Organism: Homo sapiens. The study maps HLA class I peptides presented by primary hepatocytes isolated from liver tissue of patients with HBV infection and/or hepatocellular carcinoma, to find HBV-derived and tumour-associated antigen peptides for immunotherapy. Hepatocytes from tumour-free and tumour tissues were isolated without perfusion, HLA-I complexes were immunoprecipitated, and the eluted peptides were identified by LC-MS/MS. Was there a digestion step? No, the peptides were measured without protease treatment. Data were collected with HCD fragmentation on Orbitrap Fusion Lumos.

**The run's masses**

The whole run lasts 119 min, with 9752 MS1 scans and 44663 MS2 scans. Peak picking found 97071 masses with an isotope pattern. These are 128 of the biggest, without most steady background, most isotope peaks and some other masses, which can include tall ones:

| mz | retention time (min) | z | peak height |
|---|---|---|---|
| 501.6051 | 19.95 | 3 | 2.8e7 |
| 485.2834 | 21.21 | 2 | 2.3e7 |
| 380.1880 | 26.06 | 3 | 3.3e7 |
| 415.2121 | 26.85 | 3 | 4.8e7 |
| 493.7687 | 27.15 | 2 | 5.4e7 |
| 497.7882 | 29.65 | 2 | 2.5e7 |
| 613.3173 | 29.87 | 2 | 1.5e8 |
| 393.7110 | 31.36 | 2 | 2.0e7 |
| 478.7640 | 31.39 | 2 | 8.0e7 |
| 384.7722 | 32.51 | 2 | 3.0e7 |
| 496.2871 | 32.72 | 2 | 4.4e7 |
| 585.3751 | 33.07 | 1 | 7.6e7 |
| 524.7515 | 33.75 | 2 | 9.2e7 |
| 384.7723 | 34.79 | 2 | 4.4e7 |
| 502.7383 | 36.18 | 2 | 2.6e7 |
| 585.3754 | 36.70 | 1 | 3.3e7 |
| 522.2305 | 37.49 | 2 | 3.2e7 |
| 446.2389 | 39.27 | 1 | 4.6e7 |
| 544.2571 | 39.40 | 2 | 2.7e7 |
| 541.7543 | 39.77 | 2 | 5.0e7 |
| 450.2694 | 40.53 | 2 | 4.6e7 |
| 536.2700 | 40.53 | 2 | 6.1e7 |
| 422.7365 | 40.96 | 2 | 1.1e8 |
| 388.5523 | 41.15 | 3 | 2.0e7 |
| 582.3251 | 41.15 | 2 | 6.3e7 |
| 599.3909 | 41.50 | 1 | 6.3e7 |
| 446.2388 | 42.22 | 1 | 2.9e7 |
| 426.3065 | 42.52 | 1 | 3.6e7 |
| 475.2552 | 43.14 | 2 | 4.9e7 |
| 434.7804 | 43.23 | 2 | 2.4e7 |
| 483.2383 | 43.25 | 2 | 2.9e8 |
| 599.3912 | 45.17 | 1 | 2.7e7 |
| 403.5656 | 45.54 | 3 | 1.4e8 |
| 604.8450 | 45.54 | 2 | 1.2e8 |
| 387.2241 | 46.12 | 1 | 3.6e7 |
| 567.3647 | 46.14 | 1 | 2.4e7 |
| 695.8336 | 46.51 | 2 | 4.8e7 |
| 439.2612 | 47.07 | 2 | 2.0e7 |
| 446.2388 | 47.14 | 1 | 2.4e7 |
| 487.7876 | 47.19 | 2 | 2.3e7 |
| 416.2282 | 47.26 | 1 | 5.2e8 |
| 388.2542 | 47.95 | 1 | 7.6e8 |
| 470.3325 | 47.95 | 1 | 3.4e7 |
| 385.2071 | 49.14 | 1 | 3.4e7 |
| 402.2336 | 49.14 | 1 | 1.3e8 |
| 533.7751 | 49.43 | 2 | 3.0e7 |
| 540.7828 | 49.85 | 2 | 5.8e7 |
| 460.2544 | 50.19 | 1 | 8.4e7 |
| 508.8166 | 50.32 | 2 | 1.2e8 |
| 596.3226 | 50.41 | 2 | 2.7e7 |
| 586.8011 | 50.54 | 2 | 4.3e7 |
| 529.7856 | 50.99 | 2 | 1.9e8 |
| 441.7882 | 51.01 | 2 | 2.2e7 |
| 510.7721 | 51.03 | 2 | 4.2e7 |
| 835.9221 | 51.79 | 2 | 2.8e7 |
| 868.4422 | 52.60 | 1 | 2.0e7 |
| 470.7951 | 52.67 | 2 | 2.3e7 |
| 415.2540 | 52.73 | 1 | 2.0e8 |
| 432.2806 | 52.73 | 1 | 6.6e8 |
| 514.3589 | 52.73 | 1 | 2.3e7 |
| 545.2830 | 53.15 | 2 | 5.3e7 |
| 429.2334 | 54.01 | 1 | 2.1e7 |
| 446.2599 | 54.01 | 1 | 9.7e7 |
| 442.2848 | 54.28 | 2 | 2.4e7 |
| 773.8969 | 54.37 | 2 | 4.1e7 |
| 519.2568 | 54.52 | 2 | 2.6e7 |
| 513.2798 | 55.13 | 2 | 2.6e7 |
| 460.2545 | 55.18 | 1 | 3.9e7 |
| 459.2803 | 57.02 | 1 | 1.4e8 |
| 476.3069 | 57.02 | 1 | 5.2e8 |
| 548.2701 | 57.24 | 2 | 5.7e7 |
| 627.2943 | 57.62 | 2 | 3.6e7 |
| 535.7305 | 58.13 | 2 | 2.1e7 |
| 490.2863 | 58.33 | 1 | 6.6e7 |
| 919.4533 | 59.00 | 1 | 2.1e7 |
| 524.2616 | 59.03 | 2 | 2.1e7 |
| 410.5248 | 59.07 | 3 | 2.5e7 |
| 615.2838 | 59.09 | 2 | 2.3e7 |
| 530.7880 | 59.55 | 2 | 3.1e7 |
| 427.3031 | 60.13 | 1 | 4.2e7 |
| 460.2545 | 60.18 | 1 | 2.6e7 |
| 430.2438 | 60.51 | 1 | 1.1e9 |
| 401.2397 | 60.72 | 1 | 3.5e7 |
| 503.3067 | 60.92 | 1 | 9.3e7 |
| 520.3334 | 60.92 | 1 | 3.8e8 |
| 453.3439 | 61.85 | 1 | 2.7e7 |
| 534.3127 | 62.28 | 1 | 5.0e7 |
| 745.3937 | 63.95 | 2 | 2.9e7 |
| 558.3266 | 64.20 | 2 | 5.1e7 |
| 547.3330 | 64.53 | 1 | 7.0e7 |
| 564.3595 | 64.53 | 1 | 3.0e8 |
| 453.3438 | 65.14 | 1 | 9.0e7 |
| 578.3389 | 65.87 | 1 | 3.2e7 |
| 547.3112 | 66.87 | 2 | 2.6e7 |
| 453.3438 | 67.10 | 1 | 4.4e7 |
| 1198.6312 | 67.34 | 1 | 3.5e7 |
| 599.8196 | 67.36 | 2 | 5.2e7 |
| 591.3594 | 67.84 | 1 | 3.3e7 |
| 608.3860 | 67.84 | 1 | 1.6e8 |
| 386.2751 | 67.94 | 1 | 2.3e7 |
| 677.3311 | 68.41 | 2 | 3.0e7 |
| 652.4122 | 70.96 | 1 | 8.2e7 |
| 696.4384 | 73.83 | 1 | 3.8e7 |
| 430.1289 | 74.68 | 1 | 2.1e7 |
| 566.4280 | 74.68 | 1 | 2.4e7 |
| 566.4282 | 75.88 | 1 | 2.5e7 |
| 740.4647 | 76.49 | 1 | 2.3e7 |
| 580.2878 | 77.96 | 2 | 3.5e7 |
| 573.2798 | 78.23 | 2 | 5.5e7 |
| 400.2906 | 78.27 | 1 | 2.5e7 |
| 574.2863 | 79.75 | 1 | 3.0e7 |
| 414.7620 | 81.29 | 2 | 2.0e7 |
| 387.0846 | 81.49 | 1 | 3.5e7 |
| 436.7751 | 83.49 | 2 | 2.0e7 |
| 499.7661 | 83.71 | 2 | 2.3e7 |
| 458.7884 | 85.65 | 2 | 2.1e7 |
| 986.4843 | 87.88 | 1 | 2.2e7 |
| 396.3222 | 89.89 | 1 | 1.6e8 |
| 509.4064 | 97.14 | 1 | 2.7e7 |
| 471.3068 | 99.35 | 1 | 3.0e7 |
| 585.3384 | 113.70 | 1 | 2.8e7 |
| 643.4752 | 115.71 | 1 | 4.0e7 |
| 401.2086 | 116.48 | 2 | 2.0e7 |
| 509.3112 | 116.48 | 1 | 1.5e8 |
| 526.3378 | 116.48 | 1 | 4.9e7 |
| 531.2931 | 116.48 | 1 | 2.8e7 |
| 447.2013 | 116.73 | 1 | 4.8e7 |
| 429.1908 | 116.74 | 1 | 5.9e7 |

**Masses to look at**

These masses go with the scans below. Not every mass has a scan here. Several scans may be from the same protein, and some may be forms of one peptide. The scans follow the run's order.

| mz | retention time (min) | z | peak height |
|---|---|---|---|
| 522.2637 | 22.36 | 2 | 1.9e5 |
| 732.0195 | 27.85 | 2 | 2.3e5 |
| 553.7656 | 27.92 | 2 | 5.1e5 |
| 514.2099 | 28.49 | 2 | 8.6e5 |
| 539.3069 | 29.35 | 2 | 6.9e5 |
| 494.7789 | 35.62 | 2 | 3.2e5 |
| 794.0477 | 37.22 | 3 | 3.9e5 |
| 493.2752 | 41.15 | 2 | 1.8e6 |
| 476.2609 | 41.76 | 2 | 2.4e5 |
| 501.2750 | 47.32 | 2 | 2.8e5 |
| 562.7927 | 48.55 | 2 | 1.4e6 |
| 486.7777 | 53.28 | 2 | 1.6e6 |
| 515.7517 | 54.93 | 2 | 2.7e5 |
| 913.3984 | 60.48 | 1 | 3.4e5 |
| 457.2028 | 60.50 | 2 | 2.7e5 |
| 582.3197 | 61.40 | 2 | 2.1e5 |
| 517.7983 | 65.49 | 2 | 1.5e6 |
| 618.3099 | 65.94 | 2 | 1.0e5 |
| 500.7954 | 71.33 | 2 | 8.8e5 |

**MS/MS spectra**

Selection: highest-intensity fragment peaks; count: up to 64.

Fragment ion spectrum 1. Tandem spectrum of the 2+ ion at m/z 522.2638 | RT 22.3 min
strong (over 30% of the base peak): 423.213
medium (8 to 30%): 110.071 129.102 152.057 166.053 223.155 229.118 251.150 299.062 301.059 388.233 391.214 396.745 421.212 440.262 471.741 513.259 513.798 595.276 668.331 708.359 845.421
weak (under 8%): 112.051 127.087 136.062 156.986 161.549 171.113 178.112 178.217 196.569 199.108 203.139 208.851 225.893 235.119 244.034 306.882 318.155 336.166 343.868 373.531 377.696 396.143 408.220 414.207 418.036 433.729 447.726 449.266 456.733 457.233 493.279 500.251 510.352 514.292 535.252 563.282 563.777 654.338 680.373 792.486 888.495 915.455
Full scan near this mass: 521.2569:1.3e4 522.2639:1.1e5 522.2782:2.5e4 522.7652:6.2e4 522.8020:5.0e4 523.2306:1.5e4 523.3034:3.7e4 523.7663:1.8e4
Peptide call: TPHLAKTEM[Oxidation]
How sure: 0.99
Ion assignments:
110.071  imm H
166.053  y1
171.113  a2
199.108  b2
223.155  internal HL-CO
235.119  internal PH
251.150  internal HL
318.155  b3-H2O
336.166  b3
391.214  y7-CH4SO^2+
396.143  y3
414.207  y7-H2O^2+
423.213  y7^2+
471.741  y8^2+
513.259  parent-H2O^2+
595.276  y5
708.359  y6
845.421  y7

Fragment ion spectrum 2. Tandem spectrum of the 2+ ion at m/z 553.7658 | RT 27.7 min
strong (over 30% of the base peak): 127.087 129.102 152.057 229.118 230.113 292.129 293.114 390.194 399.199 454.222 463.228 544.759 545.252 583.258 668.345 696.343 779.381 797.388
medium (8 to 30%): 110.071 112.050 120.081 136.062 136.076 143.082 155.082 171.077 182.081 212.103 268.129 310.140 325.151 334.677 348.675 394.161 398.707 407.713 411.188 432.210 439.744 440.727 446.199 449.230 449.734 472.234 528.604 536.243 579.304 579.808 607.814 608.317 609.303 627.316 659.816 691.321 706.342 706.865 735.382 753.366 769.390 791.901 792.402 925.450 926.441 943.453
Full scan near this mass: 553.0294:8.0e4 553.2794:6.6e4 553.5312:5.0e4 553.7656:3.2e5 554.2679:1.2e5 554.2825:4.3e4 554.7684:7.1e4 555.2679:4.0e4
Peptide call: SSDRHLTQY
How sure: 0.98
Ion assignments:
110.071  imm H
136.076  imm Y
182.081  y1
212.103  internal TQ-H2O
230.113  internal TQ
292.129  y2-H2O
293.114  y2-NH3
310.140  y2
348.675  b6^2+
390.194  b7-H2O^2+
394.161  y3-NH3
399.199  b7^2+
411.188  y3
446.199  b4
454.222  b8-H2O^2+
463.228  b8^2+
544.759  parent-H2O^2+
545.252  parent-NH3^2+
583.258  b5
668.345  a6
696.343  b6
769.390  a7
779.381  b7-H2O
797.388  b7
925.450  b8

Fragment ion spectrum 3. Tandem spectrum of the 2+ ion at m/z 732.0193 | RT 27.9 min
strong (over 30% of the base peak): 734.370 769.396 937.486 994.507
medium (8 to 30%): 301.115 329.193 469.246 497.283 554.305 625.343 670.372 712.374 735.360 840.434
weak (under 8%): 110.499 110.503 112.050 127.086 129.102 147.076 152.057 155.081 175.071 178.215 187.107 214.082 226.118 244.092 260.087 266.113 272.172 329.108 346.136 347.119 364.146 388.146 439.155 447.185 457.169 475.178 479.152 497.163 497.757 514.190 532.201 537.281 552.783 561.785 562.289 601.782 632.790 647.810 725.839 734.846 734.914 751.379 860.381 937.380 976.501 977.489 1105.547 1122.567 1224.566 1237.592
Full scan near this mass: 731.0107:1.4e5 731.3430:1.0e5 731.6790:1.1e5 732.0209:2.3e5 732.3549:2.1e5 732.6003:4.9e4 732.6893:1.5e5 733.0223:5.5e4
Peptide call: no peptide assigned

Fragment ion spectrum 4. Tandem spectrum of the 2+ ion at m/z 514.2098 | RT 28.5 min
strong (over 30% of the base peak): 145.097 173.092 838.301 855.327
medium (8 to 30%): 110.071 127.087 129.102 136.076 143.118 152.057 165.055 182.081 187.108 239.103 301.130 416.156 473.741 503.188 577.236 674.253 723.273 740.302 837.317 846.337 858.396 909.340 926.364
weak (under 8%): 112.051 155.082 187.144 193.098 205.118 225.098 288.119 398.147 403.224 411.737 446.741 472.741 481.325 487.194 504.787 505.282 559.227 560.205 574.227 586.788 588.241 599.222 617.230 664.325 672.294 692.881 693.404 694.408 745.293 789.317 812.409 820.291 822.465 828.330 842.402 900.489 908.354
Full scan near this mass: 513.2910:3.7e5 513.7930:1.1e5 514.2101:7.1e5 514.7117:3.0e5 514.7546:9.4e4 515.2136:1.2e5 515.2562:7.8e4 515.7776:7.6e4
Peptide call: TADYHSNGY
How sure: 0.99
Ion assignments:
110.071  imm H
136.076  imm Y
145.097  a2
155.082  b2-H2O
173.092  b2
182.081  y1
225.098  internal HS
239.103  y2
288.119  b3
301.130  internal YH
416.156  internal DYH
487.194  internal ADYH
503.188  internal DYHS
559.227  y5-H2O
560.205  y5-NH3
577.236  y5
588.241  b5
723.273  y6-NH3
740.302  y6
789.317  b7
828.330  b8-H2O
837.317  y7-H2O
838.301  y7-NH3
846.337  b8
855.327  y7
908.354  y8-H2O
909.340  y8-NH3
926.364  y8

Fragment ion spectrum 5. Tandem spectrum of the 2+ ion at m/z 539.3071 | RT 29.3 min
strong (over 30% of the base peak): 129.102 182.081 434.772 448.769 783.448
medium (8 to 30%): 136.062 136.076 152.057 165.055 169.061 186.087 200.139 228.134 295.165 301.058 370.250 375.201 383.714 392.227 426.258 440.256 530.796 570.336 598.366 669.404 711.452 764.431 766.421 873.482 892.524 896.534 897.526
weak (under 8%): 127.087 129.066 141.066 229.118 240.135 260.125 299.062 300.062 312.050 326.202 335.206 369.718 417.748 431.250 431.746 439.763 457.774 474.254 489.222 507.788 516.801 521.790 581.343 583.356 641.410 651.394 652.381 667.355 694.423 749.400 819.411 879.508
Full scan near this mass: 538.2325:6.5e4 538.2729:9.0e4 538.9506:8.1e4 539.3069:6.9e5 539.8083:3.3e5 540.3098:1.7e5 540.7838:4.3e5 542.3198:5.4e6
Peptide call: GQKKQVNIY
How sure: 0.99
Ion assignments:
136.076  imm Y
169.061  b2-NH3
182.081  y1
186.087  b2
200.139  internal QV-CO
228.134  internal QV
295.165  y2
326.202  b6-H2O^2+
335.206  b6^2+
383.714  b7-NH3^2+
392.227  b7^2+
439.763  b8-H2O^2+
440.256  b8-NH3^2+
448.769  b8^2+
530.796  parent-NH3^2+
570.336  b5
641.410  a6
651.394  b6-H2O
652.381  b6-NH3
669.404  b6
764.431  y6
766.421  b7-NH3
783.448  b7
879.508  b8-NH3
892.524  y7
896.534  b8

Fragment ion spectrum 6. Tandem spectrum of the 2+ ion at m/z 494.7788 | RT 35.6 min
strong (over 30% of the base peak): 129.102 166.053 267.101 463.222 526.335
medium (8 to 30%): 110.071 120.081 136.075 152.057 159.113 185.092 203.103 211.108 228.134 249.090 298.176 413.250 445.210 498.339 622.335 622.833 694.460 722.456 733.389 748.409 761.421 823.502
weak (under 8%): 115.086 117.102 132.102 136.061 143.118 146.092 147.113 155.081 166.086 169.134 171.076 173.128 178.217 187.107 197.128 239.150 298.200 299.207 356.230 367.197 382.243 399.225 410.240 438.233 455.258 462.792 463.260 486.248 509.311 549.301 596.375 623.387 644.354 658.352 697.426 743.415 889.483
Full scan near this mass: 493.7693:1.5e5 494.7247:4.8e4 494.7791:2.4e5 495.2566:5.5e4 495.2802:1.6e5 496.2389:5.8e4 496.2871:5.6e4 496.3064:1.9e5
Peptide call: VQKGIPVTM[Oxidation]
How sure: 0.99
Ion assignments:
166.053  y1
169.134  internal PV-CO
197.128  internal PV
203.103  y2-CH4SO
211.108  b2-NH3
228.134  b2
249.090  y2-H2O
267.101  y2
298.176  internal PVT
299.207  internal KGI
356.230  b3
399.225  y4-CH4SO
413.250  b4
445.210  y4-H2O
463.222  y4
498.339  a5
509.311  b5-NH3
526.335  b5
623.387  b6
694.460  a7
697.426  y7-CH4SO
722.456  b7
743.415  y7-H2O
761.421  y7
823.502  b8
889.483  y8

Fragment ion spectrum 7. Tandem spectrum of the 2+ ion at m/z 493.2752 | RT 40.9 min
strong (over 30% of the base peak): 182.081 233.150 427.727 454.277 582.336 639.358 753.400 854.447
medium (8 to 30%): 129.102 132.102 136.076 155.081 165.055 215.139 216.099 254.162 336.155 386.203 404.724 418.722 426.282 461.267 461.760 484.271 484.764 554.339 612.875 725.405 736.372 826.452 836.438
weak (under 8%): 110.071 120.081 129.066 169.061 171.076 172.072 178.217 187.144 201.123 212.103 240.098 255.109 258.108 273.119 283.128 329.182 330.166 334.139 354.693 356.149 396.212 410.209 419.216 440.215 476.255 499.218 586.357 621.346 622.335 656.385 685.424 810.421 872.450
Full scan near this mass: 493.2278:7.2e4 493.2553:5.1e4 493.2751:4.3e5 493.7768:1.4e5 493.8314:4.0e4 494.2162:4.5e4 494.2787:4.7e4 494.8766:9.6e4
Peptide call: RPSLQGNTL
How sure: 0.99
Ion assignments:
132.102  y1
172.072  internal GN
201.123  internal SL
215.139  y2-H2O
216.099  internal NT
233.150  y2
254.162  b2
255.109  internal GNT-H2O
273.119  internal GNT
329.182  y3-H2O
330.166  y3-NH3
386.203  y4-H2O
418.722  b8-H2O^2+
419.216  b8-NH3^2+
426.282  a4
427.727  b8^2+
454.277  b4
484.271  parent-H2O^2+
484.764  parent-NH3^2+
554.339  a5
582.336  b5
621.346  b6-H2O
622.335  b6-NH3
639.358  b6
725.405  a7
736.372  b7-NH3
753.400  b7
826.452  a8
836.438  b8-H2O
854.447  b8

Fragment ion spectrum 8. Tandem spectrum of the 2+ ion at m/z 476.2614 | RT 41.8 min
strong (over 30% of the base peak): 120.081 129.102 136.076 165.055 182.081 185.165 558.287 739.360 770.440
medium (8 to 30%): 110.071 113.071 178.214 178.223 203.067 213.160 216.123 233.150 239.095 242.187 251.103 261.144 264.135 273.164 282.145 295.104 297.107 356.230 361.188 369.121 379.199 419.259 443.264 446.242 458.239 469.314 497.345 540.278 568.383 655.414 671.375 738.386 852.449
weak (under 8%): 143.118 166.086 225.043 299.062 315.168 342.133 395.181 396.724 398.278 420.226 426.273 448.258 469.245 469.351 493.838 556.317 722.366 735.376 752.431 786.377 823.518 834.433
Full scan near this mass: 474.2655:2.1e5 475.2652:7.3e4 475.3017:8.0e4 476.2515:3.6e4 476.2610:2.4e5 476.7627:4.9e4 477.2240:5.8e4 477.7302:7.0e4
Peptide call: VLKGVASDY
How sure: 0.99
Ion assignments:
136.076  imm Y
182.081  y1
185.165  a2
203.067  internal SD
213.160  b2
242.187  internal LK
297.107  y2
315.168  internal GVAS
356.230  internal KGVA
398.278  b4
469.351  a5
497.345  b5
568.383  b6
655.414  b7
739.360  y7
752.431  b8-H2O
770.440  b8
834.433  y8-H2O
852.449  y8

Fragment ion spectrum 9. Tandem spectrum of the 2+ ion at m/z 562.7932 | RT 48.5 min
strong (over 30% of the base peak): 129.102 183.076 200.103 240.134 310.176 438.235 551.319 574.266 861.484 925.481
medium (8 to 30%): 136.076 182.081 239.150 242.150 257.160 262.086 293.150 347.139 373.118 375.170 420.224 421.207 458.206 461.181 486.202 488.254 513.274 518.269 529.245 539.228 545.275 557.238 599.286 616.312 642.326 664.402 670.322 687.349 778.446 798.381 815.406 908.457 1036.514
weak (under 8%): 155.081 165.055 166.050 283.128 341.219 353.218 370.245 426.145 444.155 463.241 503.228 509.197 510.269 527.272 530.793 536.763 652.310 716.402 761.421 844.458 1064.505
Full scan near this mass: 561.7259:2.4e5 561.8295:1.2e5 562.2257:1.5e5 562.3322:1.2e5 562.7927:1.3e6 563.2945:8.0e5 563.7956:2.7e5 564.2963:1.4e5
Peptide call: AQM[Oxidation]NLLQKY
How sure: 0.99
Ion assignments:
136.076  imm Y
182.081  y1
183.076  b2-NH3
200.103  b2
242.150  internal LQ
257.160  internal QK
262.086  internal M[Oxidation]N
293.150  y2-NH3
310.176  y2
341.219  internal NLL
347.139  b3
370.245  internal LQK
375.170  internal M[Oxidation]NL
420.224  y3-H2O
421.207  y3-NH3
438.235  y3
444.155  b4-NH3
461.181  b4
463.241  y7^2+
488.254  internal M[Oxidation]NLL
503.228  internal QM[Oxidation]NL
510.269  b5-CH4SO
527.272  y8^2+
530.793  parent-CH4SO^2+
551.319  y4
557.238  b5-NH3
574.266  b5
664.402  y5
670.322  b6-NH3
687.349  b6
761.421  y6-NH3
778.446  y6
798.381  b7-NH3
815.406  b7
861.484  y7-CH4SO
908.457  y7-NH3
925.481  y7
1036.514  y8-NH3

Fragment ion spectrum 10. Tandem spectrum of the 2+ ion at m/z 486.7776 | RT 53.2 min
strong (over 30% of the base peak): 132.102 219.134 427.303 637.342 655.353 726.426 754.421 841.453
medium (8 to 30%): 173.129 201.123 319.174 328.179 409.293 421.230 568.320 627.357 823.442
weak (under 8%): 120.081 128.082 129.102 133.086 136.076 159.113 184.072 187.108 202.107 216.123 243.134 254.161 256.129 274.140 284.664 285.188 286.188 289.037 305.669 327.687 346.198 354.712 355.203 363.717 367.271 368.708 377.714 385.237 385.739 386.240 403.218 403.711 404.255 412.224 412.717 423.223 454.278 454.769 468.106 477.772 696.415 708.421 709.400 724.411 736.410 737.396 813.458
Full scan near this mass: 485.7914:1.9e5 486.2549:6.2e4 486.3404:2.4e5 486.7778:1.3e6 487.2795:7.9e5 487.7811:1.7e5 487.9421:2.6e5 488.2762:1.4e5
Peptide call: RPSLNSVSL
How sure: 0.99
Ion assignments:
132.102  y1
159.113  internal SV-CO
187.108  internal SV
201.123  y2-H2O
219.134  y2
254.161  b2
256.129  internal SVS-H2O
274.140  internal SVS
284.664  b5^2+
319.174  b6-H2O^2+
328.179  b6^2+
368.708  b7-H2O^2+
377.714  b7^2+
412.224  b8-H2O^2+
412.717  b8-NH3^2+
421.230  b8^2+
454.278  b4
477.772  parent-H2O^2+
568.320  b5
627.357  a6
637.342  b6-H2O
655.353  b6
726.426  a7
736.410  b7-H2O
737.396  b7-NH3
754.421  b7
813.458  a8
823.442  b8-H2O
841.453  b8

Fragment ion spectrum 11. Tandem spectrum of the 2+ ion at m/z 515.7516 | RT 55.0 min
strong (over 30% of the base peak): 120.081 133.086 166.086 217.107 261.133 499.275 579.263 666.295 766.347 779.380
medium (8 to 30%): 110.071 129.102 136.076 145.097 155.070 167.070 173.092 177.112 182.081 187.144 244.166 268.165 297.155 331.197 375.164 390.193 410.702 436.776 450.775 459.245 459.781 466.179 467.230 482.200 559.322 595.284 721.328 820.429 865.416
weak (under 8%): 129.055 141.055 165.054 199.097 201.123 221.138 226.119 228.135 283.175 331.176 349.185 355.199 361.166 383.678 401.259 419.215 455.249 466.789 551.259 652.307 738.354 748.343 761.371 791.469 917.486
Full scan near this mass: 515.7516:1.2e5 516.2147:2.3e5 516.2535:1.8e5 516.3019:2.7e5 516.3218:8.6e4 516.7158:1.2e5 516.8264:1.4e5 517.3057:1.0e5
Peptide call: SQHELGNVF
How sure: 0.98
Ion assignments:
110.071  imm H
120.081  imm F
166.086  y1
375.164  b7-NH3^2+
383.678  b7^2+
482.200  b4
595.284  b5
652.307  b6
738.354  a7
748.343  b7-H2O
766.347  b7
865.416  b8

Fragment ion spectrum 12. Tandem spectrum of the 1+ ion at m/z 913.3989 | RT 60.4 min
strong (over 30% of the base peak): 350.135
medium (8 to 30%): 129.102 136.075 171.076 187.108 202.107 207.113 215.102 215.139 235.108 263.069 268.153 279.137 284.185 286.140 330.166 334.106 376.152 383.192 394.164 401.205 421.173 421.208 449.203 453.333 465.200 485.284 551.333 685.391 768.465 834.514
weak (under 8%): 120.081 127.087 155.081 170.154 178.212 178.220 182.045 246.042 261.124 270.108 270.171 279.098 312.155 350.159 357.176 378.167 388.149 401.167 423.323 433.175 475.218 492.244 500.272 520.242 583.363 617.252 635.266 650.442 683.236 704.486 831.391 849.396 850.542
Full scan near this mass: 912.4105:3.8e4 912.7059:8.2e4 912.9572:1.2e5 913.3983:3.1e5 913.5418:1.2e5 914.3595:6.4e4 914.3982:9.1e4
Peptide call: AYDVADM[Oxidation]L
How sure: 0.99
Ion assignments:
136.075  imm Y
207.113  a2
215.139  y2-CH4SO
235.108  b2
261.124  y2-H2O
279.137  y2
286.140  internal DVA
330.166  y3-CH4SO
334.106  internal ADM[Oxidation]
350.135  b3
376.152  y3-H2O
378.167  internal YDV
394.164  y3
401.167  internal DVAD
401.205  y4-CH4SO
421.208  a4
433.175  internal VADM[Oxidation]
449.203  b4
465.200  y4
492.244  a5
500.272  y5-CH4SO
520.242  b5
617.252  b6-H2O
635.266  b6
849.396  parent-CH4SO

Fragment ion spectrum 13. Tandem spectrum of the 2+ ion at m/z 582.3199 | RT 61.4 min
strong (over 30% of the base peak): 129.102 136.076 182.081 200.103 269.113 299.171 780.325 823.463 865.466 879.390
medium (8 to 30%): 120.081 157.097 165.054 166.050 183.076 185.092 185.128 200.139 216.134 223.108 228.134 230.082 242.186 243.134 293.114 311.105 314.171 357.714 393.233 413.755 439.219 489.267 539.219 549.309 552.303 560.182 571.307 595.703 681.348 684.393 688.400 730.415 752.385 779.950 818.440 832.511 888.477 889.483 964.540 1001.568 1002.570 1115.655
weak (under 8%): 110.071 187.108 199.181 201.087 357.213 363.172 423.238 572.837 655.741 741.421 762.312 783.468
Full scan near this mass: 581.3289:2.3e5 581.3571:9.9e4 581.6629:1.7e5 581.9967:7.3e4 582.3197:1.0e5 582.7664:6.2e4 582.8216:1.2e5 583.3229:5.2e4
Peptide call: AQVLAELKEY
How sure: 0.99
Ion assignments:
136.076  imm Y
182.081  y1
183.076  b2-NH3
200.103  b2
293.114  y2-H2O
299.171  b3
314.171  internal LAE
439.219  y3
552.303  y4
681.348  y5
752.385  y6
865.466  y7
964.540  y8

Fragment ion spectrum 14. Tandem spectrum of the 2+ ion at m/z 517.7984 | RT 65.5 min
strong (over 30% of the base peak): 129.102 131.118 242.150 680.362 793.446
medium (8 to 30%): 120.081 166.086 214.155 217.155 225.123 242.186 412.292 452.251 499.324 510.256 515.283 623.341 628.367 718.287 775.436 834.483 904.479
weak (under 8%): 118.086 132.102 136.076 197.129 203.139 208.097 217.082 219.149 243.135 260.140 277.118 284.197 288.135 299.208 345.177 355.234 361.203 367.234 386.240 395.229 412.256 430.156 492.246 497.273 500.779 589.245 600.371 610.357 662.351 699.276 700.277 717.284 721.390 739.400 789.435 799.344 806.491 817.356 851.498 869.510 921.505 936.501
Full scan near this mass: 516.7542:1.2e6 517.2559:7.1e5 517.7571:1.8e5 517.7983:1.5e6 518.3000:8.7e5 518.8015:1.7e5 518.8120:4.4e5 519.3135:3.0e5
Peptide call: LQIGLKSEF
How sure: 0.99
Ion assignments:
120.081  imm F
166.086  y1
214.155  a2
217.082  internal SE
225.123  b2-NH3
242.150  b2
242.186  internal LK
277.118  y2-H2O
284.197  internal IGL
299.208  internal GLK
345.177  internal KSE
355.234  b3
386.240  internal GLKS
395.229  b4-NH3
412.256  b4
412.292  internal IGLK
452.251  y8-H2O^2+
492.246  y4-H2O
510.256  y4
623.341  y5
662.351  y6-H2O
680.362  y6
775.436  y7-H2O
793.446  y7
851.498  b8-H2O
869.510  b8
904.479  y8-NH3
921.505  y8

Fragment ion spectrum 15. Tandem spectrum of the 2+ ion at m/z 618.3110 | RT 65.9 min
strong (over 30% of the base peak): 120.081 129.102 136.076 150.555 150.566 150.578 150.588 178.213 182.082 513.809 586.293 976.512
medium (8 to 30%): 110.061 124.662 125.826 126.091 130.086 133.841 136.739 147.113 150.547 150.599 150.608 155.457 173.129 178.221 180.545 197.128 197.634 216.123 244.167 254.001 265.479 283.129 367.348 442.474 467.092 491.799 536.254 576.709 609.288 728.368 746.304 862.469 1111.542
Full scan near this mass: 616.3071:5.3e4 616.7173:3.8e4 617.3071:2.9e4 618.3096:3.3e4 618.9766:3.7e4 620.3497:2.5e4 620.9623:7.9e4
Peptide call: no confident match

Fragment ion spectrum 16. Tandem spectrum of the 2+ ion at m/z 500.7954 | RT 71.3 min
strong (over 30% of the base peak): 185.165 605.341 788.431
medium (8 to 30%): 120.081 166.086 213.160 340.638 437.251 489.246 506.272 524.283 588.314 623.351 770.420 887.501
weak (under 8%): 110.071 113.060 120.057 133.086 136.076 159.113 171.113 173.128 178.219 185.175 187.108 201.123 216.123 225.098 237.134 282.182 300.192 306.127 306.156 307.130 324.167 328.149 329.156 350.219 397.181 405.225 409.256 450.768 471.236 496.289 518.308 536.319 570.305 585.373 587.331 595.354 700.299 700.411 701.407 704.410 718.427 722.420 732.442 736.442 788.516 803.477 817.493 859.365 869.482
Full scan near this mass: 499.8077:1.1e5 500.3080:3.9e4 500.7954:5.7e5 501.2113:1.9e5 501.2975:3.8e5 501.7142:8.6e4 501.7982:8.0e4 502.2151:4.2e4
Peptide call: IVSIVHSVF
How sure: 0.99
Ion assignments:
110.071  imm H
120.081  imm F
159.113  internal VS-CO
166.086  y1
173.128  internal SI-CO
185.165  a2
187.108  internal VS
201.123  internal SI
213.160  b2
225.098  internal HS
237.134  internal VH
282.182  b3-H2O
300.192  b3
306.156  internal VHS-H2O
324.167  internal VHS
350.219  internal IVH
437.251  internal SIVH
471.236  y4-H2O
489.246  y4
570.305  y5-H2O
588.314  y5
718.427  b7-H2O
736.442  b7
770.420  y7-H2O
788.431  y7
817.493  b8-H2O
869.482  y8-H2O
887.501  y8

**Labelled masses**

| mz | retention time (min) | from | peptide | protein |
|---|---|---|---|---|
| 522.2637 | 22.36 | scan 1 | TPHLAKTEM[Oxidation] | ERG |
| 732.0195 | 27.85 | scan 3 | unassigned | - |
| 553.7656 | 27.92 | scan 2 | SSDRHLTQY | CHD1 |
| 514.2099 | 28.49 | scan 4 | TADYHSNGY | PREX1 |
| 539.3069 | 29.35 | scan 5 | GQKKQVNIY | CHD1 (or a close relative) |
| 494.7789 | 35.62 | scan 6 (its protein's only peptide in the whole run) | VQKGIPVTM[Oxidation] | RNF149 (rests on one peptide) |
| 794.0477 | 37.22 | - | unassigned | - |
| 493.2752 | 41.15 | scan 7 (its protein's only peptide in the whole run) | RPSLQGNTL | ASPG (rests on one peptide) |
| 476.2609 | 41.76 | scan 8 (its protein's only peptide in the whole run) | VLKGVASDY | VPS13B (rests on one peptide) |
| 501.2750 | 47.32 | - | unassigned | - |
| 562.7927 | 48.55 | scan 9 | AQM[Oxidation]NLLQKY | DLC1 |
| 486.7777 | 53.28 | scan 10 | RPSLNSVSL | DLC1 |
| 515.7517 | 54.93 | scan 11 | SQHELGNVF | PREX1 |
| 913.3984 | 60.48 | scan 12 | AYDVADM[Oxidation]L | DLC1 |
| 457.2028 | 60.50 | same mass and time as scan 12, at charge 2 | AYDVADM[Oxidation]L | DLC1 |
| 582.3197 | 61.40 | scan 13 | AQVLAELKEY | AP1B1 (or a close relative) |
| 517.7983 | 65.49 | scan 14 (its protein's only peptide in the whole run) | LQIGLKSEF | AP2A2 (rests on one peptide) |
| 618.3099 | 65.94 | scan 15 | unassigned | - |
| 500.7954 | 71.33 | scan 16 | IVSIVHSVF | CLPTM1 |

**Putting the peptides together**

- Scans 2 and 5: 2 peptides of Chromodomain-helicase-DNA-binding protein 1 (CHD1, O14646). These scans cover residues 902-910 and 1545-1553 of its 1710 residues. 1 of the peptides could also come from a close relative.
- Scans 4 and 11: 2 peptides of Phosphatidylinositol 3,4,5-trisphosphate-dependent Rac exchanger 1 protein (PREX1, Q8TCU6). These scans cover residues 127-135 and 345-353 of its 1659 residues.
- Scans 9, 10 and 12: 3 peptides of Rho GTPase-activating protein 7 (DLC1, Q96QB1). These scans cover residues 1010-1018, 1026-1034 and 1143-1150 of its 1528 residues.